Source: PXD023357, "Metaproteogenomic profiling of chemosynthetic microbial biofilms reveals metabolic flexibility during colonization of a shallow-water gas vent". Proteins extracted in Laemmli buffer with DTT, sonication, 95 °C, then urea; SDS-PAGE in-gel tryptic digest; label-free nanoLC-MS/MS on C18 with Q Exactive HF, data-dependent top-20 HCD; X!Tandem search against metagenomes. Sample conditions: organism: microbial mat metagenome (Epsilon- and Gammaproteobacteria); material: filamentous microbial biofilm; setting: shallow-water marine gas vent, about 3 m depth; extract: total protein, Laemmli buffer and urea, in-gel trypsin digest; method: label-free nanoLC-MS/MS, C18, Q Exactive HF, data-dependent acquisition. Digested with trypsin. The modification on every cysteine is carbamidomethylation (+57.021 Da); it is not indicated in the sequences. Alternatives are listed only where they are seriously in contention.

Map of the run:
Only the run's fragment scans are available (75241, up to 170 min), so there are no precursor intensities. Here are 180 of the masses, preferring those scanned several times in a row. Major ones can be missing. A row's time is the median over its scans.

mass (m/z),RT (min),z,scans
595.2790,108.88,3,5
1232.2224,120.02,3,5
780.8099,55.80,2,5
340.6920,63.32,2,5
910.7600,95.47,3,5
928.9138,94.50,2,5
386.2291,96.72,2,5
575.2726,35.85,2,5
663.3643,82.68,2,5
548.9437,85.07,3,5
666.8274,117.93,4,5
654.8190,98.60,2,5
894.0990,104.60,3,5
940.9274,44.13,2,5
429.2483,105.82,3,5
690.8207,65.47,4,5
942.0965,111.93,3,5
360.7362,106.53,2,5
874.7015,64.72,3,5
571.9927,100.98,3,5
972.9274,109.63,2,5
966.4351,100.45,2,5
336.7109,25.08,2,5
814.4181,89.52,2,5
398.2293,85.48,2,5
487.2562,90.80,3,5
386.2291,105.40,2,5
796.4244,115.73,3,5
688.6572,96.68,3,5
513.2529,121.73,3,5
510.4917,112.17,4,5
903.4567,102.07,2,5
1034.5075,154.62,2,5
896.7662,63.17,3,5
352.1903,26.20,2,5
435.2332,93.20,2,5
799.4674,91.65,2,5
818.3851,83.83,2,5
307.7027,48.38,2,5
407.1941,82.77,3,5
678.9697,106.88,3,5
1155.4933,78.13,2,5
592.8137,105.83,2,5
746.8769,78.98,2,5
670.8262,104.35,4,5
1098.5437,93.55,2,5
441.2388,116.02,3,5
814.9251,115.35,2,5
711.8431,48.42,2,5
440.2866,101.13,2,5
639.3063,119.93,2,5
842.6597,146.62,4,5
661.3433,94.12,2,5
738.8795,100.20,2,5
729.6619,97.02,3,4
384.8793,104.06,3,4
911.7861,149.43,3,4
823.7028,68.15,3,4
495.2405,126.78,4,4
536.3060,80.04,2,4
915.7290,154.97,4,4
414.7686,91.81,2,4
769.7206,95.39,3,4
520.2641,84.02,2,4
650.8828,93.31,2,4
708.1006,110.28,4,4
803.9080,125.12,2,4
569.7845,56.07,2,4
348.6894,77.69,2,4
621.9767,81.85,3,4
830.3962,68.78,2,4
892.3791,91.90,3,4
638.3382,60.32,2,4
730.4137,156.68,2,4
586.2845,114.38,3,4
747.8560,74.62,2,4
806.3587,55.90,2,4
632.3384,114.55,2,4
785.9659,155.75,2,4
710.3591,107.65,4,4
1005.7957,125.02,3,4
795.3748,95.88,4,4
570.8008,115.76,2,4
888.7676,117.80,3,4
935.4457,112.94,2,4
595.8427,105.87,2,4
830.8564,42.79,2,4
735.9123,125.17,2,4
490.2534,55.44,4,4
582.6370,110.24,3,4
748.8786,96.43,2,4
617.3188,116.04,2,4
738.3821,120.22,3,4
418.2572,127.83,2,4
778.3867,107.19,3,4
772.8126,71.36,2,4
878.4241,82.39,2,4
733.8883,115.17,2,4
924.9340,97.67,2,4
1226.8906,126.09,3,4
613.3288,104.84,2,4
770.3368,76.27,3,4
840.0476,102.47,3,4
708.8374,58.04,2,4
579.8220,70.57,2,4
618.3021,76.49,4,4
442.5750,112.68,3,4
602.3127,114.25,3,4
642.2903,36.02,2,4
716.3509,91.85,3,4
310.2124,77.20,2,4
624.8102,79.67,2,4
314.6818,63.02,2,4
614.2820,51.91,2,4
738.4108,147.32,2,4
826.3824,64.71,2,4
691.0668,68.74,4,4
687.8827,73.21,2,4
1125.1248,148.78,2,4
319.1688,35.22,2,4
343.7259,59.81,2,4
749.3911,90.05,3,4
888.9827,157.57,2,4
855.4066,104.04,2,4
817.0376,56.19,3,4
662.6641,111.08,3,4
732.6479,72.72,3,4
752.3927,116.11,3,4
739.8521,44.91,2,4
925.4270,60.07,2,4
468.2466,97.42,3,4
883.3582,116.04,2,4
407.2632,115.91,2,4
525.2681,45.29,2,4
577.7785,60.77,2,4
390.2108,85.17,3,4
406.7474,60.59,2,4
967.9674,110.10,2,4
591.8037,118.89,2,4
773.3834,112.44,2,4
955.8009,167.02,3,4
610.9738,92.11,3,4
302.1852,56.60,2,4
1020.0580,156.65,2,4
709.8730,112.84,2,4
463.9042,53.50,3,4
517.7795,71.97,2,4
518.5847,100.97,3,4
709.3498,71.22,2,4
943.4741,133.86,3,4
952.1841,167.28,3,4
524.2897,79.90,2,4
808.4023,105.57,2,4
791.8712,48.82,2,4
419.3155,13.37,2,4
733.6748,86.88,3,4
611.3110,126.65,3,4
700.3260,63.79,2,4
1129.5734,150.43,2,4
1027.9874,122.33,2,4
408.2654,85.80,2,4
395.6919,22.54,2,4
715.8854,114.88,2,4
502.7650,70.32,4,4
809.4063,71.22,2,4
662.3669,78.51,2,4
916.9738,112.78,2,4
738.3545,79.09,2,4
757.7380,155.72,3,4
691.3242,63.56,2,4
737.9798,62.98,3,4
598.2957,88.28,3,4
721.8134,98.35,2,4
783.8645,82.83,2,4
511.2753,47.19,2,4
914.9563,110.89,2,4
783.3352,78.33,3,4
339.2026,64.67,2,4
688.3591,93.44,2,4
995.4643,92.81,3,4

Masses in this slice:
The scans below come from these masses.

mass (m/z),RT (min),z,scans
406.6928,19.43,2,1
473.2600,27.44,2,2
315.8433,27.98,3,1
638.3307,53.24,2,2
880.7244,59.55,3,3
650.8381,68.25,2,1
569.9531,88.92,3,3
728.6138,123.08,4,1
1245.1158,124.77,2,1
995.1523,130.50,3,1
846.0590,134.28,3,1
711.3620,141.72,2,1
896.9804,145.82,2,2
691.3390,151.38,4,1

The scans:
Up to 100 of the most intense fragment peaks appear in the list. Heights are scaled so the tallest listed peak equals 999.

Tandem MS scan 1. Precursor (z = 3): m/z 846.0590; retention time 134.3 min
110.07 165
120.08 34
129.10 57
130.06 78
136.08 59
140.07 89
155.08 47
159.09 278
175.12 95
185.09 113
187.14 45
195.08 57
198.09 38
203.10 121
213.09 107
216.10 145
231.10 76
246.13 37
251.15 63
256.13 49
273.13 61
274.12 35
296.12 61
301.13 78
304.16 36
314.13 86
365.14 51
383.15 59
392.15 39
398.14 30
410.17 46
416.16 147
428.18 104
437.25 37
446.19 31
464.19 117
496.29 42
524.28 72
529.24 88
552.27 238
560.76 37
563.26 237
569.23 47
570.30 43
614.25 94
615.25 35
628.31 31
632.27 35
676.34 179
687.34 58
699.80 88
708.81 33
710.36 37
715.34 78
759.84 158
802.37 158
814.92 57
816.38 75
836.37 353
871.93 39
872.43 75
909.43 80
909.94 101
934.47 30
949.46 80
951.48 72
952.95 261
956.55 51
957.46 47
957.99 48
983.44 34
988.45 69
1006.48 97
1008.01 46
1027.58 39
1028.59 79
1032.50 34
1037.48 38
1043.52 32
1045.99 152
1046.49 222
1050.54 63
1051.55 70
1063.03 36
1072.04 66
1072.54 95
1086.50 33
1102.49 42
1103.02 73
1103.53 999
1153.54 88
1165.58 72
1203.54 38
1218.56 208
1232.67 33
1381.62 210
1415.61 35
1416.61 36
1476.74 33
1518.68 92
ID: ETTNWSSVLHYDPGLCIVCER (near certain)
Peak assignments: 175.12 = y_1; 304.16 = y_2; 464.19 = y_3; 563.26 = y_4; 676.34 = y_5; 836.37 = y_6; 949.46 = y_7; 1006.48 = y_8; 1103.53 = y_9; 552.27 = y_9^2+; 1218.56 = y_10; 1381.62 = y_11; 1518.68 = y_12; 759.84 = y_12^2+; 816.38 = y_13^2+; 909.43 = y_15^2+; 952.95 = y_16^2+; 1045.99 = y_17^2+; 1103.02 = y_18^2+; 1153.54 = y_19^2+; 231.10 = b_2; 446.19 = b_4; 632.27 = b_5; 1086.50 = y_9-NH3; 1037.48 = y_17-NH3^2+; 213.09 = b_2-H2O; 314.13 = b_3-H2O; 428.18 = b_4-H2O; 614.25 = b_5-H2O; 1415.61 = b_12-H2O; 1416.61 = b_12-NH3; 708.81 = b_12-NH3^2+; 203.10 = a_2; 155.08 = internal PG; 198.09 = internal TN-H2O; 216.10 = internal TN; 251.15 = internal LH; 273.13 = internal NW-CO; 274.12 = internal WS; 301.13 = internal NW; 416.16 = internal HYD; 437.25 = internal SVLH; 529.24 = internal LHYD; 110.07 = Imm-H; 136.08 = Imm-Y; 159.09 = Imm-W; 909.94 = y_15^2+ M+1; 1046.49 = y_17^2+ M+1

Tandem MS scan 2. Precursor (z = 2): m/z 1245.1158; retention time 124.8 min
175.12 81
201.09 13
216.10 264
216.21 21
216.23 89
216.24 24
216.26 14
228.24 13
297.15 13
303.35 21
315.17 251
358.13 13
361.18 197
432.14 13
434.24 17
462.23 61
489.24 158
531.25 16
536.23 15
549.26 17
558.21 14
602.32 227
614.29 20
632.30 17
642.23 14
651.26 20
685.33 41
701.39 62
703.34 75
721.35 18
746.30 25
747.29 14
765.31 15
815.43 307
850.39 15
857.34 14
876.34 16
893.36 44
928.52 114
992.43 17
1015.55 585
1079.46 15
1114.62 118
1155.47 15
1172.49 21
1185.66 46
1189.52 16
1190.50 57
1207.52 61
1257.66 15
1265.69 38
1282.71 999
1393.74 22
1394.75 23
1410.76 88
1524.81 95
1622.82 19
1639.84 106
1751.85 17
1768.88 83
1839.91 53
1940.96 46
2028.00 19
ID: SQVFSTAEDNQPAVSINVLQGER (near certain)
Peak assignments: 175.12 = y_1; 361.18 = y_3; 489.24 = y_4; 602.32 = y_5; 701.39 = y_6; 815.43 = y_7; 928.52 = y_8; 1015.55 = y_9; 1114.62 = y_10; 1185.66 = y_11; 1282.71 = y_12; 1410.76 = y_13; 1524.81 = y_14; 1639.84 = y_15; 1768.88 = y_16; 1839.91 = y_17; 1940.96 = y_18; 2028.00 = y_19; 216.10 = b_2; 315.17 = b_3; 462.23 = b_4; 549.26 = b_5; 721.35 = b_7; 850.39 = b_8; 1079.46 = b_10; 1207.52 = b_11; 1265.69 = y_12-NH3; 1393.74 = y_13-NH3; 1622.82 = y_15-NH3; 1751.85 = y_16-NH3; 297.15 = b_3-H2O; 531.25 = b_5-H2O; 632.30 = b_6-H2O; 703.34 = b_7-H2O; 1189.52 = b_11-H2O; 1190.50 = b_11-NH3; 434.24 = a_4; 201.09 = internal AE; 358.13 = internal DNQ; 1394.75 = y_13-NH3 M+1

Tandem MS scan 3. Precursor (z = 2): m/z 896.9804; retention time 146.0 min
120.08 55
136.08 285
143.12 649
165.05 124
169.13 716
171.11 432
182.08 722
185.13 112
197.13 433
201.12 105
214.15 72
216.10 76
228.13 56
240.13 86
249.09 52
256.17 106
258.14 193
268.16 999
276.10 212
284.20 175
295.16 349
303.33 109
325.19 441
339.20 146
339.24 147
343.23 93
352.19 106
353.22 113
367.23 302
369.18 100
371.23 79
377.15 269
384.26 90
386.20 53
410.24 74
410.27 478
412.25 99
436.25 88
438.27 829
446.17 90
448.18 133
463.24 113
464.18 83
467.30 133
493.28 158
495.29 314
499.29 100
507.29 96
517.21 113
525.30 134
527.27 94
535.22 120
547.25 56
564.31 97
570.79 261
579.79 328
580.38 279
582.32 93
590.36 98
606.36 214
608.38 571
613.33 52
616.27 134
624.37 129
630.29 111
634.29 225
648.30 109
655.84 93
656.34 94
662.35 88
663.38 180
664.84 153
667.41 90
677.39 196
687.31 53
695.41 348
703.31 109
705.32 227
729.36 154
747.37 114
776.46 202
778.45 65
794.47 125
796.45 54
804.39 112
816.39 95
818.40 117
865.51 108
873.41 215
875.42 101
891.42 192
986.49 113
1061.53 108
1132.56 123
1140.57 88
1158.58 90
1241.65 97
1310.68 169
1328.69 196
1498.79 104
ID: GLPVAGLSVATM[+15.9949]QSLGLY (near certain)
Peak assignments: 182.08 = y_1; 295.16 = y_2; 352.19 = y_3; 171.11 = b_2; 268.16 = b_3; 367.23 = b_4; 438.27 = b_5; 495.29 = b_6; 608.38 = b_7; 695.41 = b_8; 794.47 = b_9; 865.51 = b_10; 1241.65 = b_13; 1328.69 = b_14; 1498.79 = b_16; 662.35 = y_6-H2O; 590.36 = b_7-H2O; 677.39 = b_8-H2O; 776.46 = b_9-H2O; 1310.68 = b_14-H2O; 143.12 = a_2; 339.24 = a_4; 410.27 = a_5; 467.30 = a_6; 580.38 = a_7; 667.41 = a_8; 228.13 = internal VAG; 240.13 = internal GLS-H2O; 258.14 = internal GLS; 284.20 = internal LGL; 325.19 = internal PVAG; 371.23 = internal LSVA; 377.15 = internal TM[+15.9949]Q; 386.20 = internal QSLG; 448.18 = internal ATM[+15.9949]Q; 464.18 = internal TM[+15.9949]QS; 525.30 = internal PVAGLS; 136.08 = Imm-Y

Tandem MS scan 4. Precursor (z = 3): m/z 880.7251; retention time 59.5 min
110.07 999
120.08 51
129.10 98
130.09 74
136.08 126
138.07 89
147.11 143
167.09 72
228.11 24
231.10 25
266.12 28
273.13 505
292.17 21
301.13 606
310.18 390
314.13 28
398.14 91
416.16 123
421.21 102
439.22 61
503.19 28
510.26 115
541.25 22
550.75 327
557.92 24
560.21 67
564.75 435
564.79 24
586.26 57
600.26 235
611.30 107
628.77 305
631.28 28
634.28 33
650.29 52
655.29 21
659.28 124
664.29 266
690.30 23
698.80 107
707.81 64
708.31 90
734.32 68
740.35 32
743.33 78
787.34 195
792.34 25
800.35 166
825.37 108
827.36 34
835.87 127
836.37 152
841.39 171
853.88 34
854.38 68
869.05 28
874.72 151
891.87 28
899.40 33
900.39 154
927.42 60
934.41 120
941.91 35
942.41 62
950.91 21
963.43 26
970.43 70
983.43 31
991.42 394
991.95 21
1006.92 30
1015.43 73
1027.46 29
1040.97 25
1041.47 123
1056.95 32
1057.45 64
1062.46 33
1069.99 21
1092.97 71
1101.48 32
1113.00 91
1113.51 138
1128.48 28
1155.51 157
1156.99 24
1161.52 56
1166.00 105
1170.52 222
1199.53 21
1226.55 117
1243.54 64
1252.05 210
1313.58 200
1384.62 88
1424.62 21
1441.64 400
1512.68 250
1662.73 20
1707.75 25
ID: unassigned

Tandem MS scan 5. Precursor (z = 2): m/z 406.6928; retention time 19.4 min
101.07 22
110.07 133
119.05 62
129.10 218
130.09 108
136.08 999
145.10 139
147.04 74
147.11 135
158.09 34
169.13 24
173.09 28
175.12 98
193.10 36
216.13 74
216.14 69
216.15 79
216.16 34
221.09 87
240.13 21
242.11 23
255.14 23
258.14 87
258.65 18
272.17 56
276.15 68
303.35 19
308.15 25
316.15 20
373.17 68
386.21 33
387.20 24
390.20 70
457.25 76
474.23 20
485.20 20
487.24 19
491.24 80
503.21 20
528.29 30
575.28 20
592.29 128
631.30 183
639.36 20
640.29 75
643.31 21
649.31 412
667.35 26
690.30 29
ID: YGTTNEK (near certain)
Peak assignments: 147.11 = y_1; 276.15 = y_2; 390.20 = y_3; 491.24 = y_4; 592.29 = y_5; 649.31 = y_6; 221.09 = b_2; 129.10 = y_1-H2O; 130.09 = y_1-NH3; 258.14 = y_2-H2O; 373.17 = y_3-NH3; 631.30 = y_6-H2O; 316.15 = y_6-H2O^2+; 193.10 = a_2; 136.08 = Imm-Y

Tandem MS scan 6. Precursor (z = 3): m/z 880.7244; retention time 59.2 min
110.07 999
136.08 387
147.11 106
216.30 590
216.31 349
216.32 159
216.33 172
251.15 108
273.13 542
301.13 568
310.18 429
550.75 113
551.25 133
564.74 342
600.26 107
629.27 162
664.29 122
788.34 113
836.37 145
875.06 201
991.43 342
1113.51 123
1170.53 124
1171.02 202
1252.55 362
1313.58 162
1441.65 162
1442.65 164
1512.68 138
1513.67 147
ID: HYDSGVQFGHAGASANAE[+14.0157]SETAEYK (long shot); alternatively HYDSGVQFGHAGASANAESETAE[+14.0157]YK (long shot); alternatively HYDSGVQFGHAGASANAESE[+14.0157]TAEYK (long shot)
Positional isomers that this scan does not fully resolve.
Peak assignments under the best match: 147.11 = y_1; 310.18 = y_2; 1313.58 = y_12; 1441.65 = y_14; 1512.68 = y_15; 1170.53 = y_23^2+; 301.13 = b_2; 991.43 = b_9; 564.74 = b_10^2+; 600.26 = b_11^2+; 664.29 = b_13^2+; 273.13 = a_2; 875.06 = precursor-NH3^3+; 110.07 = Imm-H; 136.08 = Imm-Y; 1171.02 = y_23^2+ M+1; 1442.65 = y_14 M+1

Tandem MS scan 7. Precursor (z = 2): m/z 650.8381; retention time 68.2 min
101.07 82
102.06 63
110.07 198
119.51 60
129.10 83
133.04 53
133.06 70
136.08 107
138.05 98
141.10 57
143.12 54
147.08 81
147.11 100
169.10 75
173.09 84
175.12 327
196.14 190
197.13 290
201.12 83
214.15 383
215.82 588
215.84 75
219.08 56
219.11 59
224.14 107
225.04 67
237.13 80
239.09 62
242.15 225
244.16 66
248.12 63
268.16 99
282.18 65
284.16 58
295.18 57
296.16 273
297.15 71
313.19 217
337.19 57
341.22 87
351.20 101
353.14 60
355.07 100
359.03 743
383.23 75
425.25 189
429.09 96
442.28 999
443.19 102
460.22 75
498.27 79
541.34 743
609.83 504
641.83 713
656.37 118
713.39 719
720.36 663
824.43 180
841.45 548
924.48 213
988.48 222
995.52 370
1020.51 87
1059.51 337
ID: QLAM[+15.9949]QGDVPGLR (near certain)
Peak assignments: 175.12 = y_1; 442.28 = y_4; 541.34 = y_5; 656.37 = y_6; 713.39 = y_7; 841.45 = y_8; 988.48 = y_9; 1059.51 = y_10; 242.15 = b_2; 313.19 = b_3; 460.22 = b_4; 425.25 = y_4-NH3; 824.43 = y_8-NH3; 924.48 = y_9-CH4SO; 995.52 = y_10-CH4SO; 224.14 = b_2-H2O; 295.18 = b_3-H2O; 296.16 = b_3-NH3; 443.19 = b_4-NH3; 101.07 = a_1; 214.15 = a_2; 641.83 = precursor-H2O^2+; 197.13 = internal VP; 219.08 = internal AM[+15.9949]; 268.16 = internal PGL

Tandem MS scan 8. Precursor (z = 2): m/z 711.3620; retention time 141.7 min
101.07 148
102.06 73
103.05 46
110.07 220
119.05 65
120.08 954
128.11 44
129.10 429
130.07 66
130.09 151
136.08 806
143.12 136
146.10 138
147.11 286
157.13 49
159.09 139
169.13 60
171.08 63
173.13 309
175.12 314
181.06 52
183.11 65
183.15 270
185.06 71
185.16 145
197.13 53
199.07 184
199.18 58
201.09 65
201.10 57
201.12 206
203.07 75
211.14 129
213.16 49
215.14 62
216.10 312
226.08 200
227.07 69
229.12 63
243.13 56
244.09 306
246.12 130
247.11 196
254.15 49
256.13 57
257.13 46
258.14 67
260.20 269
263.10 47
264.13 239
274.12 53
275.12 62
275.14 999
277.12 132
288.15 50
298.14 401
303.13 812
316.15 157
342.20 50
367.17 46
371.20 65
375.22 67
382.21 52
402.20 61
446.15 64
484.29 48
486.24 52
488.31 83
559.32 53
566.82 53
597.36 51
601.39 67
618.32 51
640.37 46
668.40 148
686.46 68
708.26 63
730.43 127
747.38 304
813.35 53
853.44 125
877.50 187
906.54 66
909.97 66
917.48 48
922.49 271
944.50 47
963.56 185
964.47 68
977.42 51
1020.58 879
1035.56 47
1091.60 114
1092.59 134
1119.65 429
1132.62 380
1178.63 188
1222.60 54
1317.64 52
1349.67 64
ID: NESDVFEILDLK (near certain)
Peak assignments: 147.11 = y_1; 260.20 = y_2; 375.22 = y_3; 488.31 = y_4; 601.39 = y_5; 730.43 = y_6; 877.50 = y_7; 1091.60 = y_9; 1178.63 = y_10; 244.09 = b_2; 446.15 = b_4; 129.10 = y_1-H2O; 130.09 = y_1-NH3; 226.08 = b_2-H2O; 227.07 = b_2-NH3; 216.10 = a_2; 303.13 = a_3; 342.20 = internal ILD; 102.06 = Imm-E; 120.08 = Imm-F; 1092.59 = y_9 M+1

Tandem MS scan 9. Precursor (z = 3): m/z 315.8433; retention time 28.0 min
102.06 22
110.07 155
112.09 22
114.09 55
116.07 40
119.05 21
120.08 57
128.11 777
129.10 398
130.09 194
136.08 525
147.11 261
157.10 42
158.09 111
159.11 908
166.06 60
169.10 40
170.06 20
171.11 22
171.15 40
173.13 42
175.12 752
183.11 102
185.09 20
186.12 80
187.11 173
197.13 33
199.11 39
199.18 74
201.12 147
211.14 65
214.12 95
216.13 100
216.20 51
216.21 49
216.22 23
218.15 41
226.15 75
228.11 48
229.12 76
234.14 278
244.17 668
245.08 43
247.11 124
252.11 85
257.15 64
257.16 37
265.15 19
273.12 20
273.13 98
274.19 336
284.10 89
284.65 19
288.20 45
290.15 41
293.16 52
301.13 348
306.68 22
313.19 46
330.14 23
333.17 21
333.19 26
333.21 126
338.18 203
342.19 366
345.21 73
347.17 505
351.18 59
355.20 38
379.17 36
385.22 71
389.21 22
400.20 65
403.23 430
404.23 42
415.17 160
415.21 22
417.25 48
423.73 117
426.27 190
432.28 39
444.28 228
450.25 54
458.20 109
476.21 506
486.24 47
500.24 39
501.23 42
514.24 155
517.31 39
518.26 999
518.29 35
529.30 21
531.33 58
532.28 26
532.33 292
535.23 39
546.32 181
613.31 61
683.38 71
ID: VYHNVVSK (near certain)
Peak assignments: 147.11 = y_1; 234.14 = y_2; 333.21 = y_3; 432.28 = y_4; 546.32 = y_5; 683.38 = y_6; 342.19 = y_6^2+; 423.73 = y_7^2+; 400.20 = b_3; 514.24 = b_4; 613.31 = b_5; 129.10 = y_1-H2O; 130.09 = y_1-NH3; 216.13 = y_2-H2O; 529.30 = y_5-NH3; 265.15 = y_5-NH3^2+; 333.19 = y_6-H2O^2+; 415.21 = y_7-NH3^2+; 486.24 = a_4; 110.07 = Imm-H; 136.08 = Imm-Y

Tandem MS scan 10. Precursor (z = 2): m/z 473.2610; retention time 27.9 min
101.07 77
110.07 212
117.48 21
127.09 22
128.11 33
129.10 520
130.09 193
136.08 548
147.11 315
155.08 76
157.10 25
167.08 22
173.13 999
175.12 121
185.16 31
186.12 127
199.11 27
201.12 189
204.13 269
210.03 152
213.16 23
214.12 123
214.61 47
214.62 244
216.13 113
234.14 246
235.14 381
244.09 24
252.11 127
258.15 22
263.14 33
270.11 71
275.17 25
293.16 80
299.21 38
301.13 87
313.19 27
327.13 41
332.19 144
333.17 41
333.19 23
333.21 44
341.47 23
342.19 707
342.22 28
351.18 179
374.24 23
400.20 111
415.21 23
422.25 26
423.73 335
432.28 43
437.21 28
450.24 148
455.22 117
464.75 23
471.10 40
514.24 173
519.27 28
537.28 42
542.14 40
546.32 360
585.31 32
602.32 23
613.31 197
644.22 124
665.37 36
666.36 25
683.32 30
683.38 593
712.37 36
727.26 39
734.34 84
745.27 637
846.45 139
The same neutral mass as scan 9, in a different charge state and at about the same time. Recurring here: that scan's y_1, y_2, y_3, y_4, y_5, y_6, y_6^2+ and y_7^2+.
ID: VYHNVVSK (near certain)
Peak assignments: 147.11 = y_1; 234.14 = y_2; 333.21 = y_3; 432.28 = y_4; 546.32 = y_5; 683.38 = y_6; 342.19 = y_6^2+; 846.45 = y_7; 423.73 = y_7^2+; 263.14 = b_2; 400.20 = b_3; 514.24 = b_4; 613.31 = b_5; 712.37 = b_6; 129.10 = y_1-H2O; 130.09 = y_1-NH3; 216.13 = y_2-H2O; 665.37 = y_6-H2O; 666.36 = y_6-NH3; 333.19 = y_6-H2O^2+; 415.21 = y_7-NH3^2+; 235.14 = a_2; 585.31 = a_5; 464.75 = precursor-NH3^2+; 186.12 = internal NV-CO; 214.12 = internal NV; 252.11 = internal HN; 301.13 = internal YH; 313.19 = internal NVV; 351.18 = internal HNV; 450.24 = internal HNVV; 110.07 = Imm-H; 136.08 = Imm-Y

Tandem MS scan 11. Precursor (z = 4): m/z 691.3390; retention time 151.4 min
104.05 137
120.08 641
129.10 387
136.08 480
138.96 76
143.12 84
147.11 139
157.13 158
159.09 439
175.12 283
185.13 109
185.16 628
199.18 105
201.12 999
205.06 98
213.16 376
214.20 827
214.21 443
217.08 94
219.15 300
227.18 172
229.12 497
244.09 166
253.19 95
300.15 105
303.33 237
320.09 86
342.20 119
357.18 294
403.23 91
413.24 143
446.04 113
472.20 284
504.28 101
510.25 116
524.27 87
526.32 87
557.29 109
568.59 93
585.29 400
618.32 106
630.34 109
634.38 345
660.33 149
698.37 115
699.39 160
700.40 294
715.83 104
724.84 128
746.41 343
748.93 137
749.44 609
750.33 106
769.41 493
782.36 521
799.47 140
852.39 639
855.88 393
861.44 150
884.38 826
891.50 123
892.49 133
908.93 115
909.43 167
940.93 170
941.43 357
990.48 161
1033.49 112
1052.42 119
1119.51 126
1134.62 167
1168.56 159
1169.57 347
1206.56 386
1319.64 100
ID: DLQDIIAILGM[+15.9949]DELSEEDKNTVER (near certain)
Peak assignments: 175.12 = y_1; 403.23 = y_3; 504.28 = y_4; 618.32 = y_5; 746.41 = y_6; 861.44 = y_7; 990.48 = y_8; 1119.51 = y_9; 1206.56 = y_10; 1319.64 = y_11; 660.33 = y_11^2+; 724.84 = y_12^2+; 782.36 = y_13^2+; 855.88 = y_14^2+; 884.38 = y_15^2+; 940.93 = y_16^2+; 229.12 = b_2; 357.18 = b_3; 472.20 = b_4; 585.29 = b_5; 698.37 = b_6; 769.41 = b_7; 715.83 = y_12-H2O^2+; 852.39 = y_15-CH4SO^2+; 908.93 = y_16-CH4SO^2+; 201.12 = a_2; 557.29 = a_5; 320.09 = internal GM[+15.9949]D; 342.20 = internal DII; 413.24 = internal DIIA; 104.05 = Imm-M; 909.43 = y_16-CH4SO^2+ M+1; 941.43 = y_16^2+ M+1

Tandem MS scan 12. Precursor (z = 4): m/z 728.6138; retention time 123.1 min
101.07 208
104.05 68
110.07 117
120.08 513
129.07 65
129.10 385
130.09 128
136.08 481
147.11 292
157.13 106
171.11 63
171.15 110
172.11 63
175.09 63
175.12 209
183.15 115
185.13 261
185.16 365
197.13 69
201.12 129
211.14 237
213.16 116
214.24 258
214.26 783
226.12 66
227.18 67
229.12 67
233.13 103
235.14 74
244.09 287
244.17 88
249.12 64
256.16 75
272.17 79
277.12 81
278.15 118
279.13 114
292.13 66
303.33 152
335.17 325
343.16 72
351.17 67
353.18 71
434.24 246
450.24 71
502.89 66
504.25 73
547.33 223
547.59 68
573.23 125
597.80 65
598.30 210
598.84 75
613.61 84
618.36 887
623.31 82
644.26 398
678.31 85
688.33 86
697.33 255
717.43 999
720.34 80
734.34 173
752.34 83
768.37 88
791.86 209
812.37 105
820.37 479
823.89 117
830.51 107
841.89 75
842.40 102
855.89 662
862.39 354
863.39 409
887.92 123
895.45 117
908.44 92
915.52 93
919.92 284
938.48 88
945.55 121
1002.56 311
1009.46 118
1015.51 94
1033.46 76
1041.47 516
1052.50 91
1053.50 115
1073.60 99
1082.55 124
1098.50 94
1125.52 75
ID: IVEMHANQRN[+0.9840]ELDSAQAGDIVAVLGMK isolated at M+1 (toss-up); alternatively IVEMHAN[+0.9840]QRNELDSAQAGDIVAVLGMK isolated at M+1 (long shot); alternatively IVEMHANQRNELDSAQ[+0.9840]AGDIVAVLGMK isolated at M+1 (long shot); alternatively IVEMHANQ[+0.9840]RNELDSAQAGDIVAVLGMK isolated at M+1 (long shot)
Peak assignments under the best match: 147.11 = y_1; 278.15 = y_2; 335.17 = y_3; 547.33 = y_5; 618.36 = y_6; 717.43 = y_7; 830.51 = y_8; 945.55 = y_9; 1002.56 = y_10; 1073.60 = y_11; 213.16 = b_2; 129.10 = y_1-H2O; 130.09 = y_1-NH3; 185.16 = a_2; 244.09 = internal AGD; 101.07 = Imm-Q; 104.05 = Imm-M; 110.07 = Imm-H

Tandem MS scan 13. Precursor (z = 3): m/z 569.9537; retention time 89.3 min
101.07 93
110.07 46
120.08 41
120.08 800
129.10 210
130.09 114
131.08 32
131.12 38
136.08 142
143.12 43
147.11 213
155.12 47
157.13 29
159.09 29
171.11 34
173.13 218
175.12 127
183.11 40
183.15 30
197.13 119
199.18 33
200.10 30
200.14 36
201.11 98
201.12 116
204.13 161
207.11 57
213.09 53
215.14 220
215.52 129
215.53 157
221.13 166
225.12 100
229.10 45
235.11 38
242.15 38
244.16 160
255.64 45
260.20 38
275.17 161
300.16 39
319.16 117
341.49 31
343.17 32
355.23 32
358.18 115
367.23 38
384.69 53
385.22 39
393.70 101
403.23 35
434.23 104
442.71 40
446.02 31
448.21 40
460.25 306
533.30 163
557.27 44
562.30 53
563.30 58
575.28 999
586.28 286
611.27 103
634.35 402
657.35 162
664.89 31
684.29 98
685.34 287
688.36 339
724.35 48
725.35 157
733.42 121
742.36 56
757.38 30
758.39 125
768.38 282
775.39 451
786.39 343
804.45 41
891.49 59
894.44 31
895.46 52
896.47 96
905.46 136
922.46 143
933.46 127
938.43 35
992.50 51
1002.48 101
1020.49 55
ID: SNRPMVTFSLN[+0.9840]GQGAK (near certain)
Peak assignments: 147.11 = y_1; 275.17 = y_3; 403.23 = y_4; 460.25 = y_5; 575.28 = y_6; 688.36 = y_7; 775.39 = y_8; 922.46 = y_9; 358.18 = b_3; 586.28 = b_5; 685.34 = b_6; 343.17 = b_6^2+; 786.39 = b_7; 393.70 = b_7^2+; 933.46 = b_8; 1020.49 = b_9; 129.10 = y_1-H2O; 130.09 = y_1-NH3; 200.14 = y_2-H2O; 201.12 = y_2-NH3; 385.22 = y_4-H2O; 757.38 = y_8-H2O; 768.38 = b_7-H2O; 384.69 = b_7-H2O^2+; 1002.48 = b_9-H2O; 657.35 = a_6; 758.39 = a_7; 905.46 = a_8; 992.50 = a_9; 201.11 = internal PM-CO; 207.11 = internal FS-CO; 229.10 = internal PM; 235.11 = internal FS; 101.07 = Imm-Q; 120.08 = Imm-F

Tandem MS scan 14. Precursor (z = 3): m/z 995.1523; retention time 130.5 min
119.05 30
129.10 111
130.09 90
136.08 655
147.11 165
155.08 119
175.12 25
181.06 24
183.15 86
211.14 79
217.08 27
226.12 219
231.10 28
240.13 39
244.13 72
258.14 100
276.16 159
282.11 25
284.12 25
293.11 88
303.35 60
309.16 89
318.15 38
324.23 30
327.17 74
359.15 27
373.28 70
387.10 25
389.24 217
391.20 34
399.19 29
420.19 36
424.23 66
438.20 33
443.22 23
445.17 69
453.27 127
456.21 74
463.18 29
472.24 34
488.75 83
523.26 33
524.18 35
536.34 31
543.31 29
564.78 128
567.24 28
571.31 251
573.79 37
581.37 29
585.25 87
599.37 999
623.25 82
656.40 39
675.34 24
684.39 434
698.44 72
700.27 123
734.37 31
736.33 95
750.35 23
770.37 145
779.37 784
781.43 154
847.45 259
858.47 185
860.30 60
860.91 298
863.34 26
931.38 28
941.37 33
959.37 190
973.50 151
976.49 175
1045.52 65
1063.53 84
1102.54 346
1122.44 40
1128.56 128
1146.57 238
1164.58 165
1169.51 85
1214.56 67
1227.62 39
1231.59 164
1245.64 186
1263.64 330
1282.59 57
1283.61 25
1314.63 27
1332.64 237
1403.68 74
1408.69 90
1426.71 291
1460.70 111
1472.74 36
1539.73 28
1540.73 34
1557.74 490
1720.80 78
ID: KDDIVIYESTVYPGATEEDCVPILEK (near certain)
Peak assignments: 147.11 = y_1; 276.16 = y_2; 389.24 = y_3; 599.37 = y_5; 698.44 = y_6; 858.47 = y_7; 973.50 = y_8; 1102.54 = y_9; 1231.59 = y_10; 1332.64 = y_11; 1403.68 = y_12; 1460.70 = y_13; 1557.74 = y_14; 779.37 = y_14^2+; 1720.80 = y_15; 860.91 = y_15^2+; 244.13 = b_2; 359.15 = b_3; 472.24 = b_4; 571.31 = b_5; 684.39 = b_6; 847.45 = b_7; 424.23 = b_7^2+; 976.49 = b_8; 488.75 = b_8^2+; 1063.53 = b_9; 1164.58 = b_10; 1263.64 = b_11; 1426.71 = b_12; 129.10 = y_1-H2O; 130.09 = y_1-NH3; 258.14 = y_2-H2O; 581.37 = y_5-H2O; 1214.56 = y_10-NH3; 1314.63 = y_11-H2O; 1539.73 = y_14-H2O; 1540.73 = y_14-NH3; 770.37 = y_14-H2O^2+; 226.12 = b_2-H2O; 1045.52 = b_9-H2O; 523.26 = b_9-H2O^2+; 1146.57 = b_10-H2O; 573.79 = b_10-H2O^2+; 1245.64 = b_11-H2O; 1408.69 = b_12-H2O; 543.31 = a_5; 656.40 = a_6; 155.08 = internal PG; 183.15 = internal PI-CO; 211.14 = internal PI; 217.08 = internal ES; 231.10 = internal TE; 293.11 = internal YE; 318.15 = internal YPG; 324.23 = internal PIL; 327.17 = internal PGAT; 443.22 = internal DDIV; 453.27 = internal PILE; 456.21 = internal PGATE; 585.25 = internal PGATEE; 136.08 = Imm-Y

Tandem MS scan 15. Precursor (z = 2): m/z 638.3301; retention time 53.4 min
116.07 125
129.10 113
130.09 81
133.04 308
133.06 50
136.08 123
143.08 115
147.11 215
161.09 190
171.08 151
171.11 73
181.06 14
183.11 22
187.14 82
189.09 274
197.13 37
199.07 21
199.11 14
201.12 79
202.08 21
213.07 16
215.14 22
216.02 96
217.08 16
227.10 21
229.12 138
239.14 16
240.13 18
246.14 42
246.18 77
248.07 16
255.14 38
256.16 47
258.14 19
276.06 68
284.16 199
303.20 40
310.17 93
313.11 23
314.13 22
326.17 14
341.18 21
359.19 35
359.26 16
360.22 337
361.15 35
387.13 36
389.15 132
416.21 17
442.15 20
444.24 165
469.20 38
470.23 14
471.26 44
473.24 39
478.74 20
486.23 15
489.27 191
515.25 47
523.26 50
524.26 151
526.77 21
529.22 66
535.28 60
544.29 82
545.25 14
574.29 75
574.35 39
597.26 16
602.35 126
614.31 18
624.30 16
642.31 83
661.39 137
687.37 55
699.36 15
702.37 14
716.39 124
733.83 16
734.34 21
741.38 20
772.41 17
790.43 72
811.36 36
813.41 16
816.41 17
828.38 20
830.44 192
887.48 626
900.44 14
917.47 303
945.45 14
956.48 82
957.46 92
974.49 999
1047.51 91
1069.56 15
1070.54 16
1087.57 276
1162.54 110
ID: STLGSNNLEGGVK (near certain)
Peak assignments: 147.11 = y_1; 246.18 = y_2; 303.20 = y_3; 360.22 = y_4; 489.27 = y_5; 602.35 = y_6; 716.39 = y_7; 830.44 = y_8; 917.47 = y_9; 974.49 = y_10; 1087.57 = y_11; 544.29 = y_11^2+; 189.09 = b_2; 359.19 = b_4; 129.10 = y_1-H2O; 130.09 = y_1-NH3; 471.26 = y_5-H2O; 699.36 = y_7-NH3; 813.41 = y_8-NH3; 900.44 = y_9-NH3; 956.48 = y_10-H2O; 957.46 = y_10-NH3; 478.74 = y_10-H2O^2+; 1069.56 = y_11-H2O; 1070.54 = y_11-NH3; 535.28 = y_11-H2O^2+; 171.08 = b_2-H2O; 284.16 = b_3-H2O; 341.18 = b_4-H2O; 161.09 = a_2; 171.11 = internal LG; 187.14 = internal TL-CO; 197.13 = internal TL-H2O; 202.08 = internal SN; 215.14 = internal TL; 240.13 = internal LGS-H2O; 258.14 = internal LGS

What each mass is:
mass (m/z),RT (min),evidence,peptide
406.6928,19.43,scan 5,YGTTNEK
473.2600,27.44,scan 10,VYHNVVSK
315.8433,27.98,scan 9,VYHNVVSK
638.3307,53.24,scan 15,STLGSNNLEGGVK
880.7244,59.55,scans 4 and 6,HYDSGVQFGHAGASANAE[+14.0157]SETAEYK (only a guess)
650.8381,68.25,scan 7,QLAM[+15.9949]QGDVPGLR
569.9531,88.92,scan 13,SNRPMVTFSLN[+0.9840]GQGAK
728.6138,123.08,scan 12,IVEMHANQRN[+0.9840]ELDSAQAGDIVAVLGMK isolated at M+1 (uncertain)
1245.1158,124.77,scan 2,SQVFSTAEDNQPAVSINVLQGER
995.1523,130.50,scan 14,KDDIVIYESTVYPGATEEDCVPILEK
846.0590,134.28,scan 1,ETTNWSSVLHYDPGLCIVCER
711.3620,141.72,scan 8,NESDVFEILDLK
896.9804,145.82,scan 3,GLPVAGLSVATM[+15.9949]QSLGLY
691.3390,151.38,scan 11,DLQDIIAILGM[+15.9949]DELSEEDKNTVER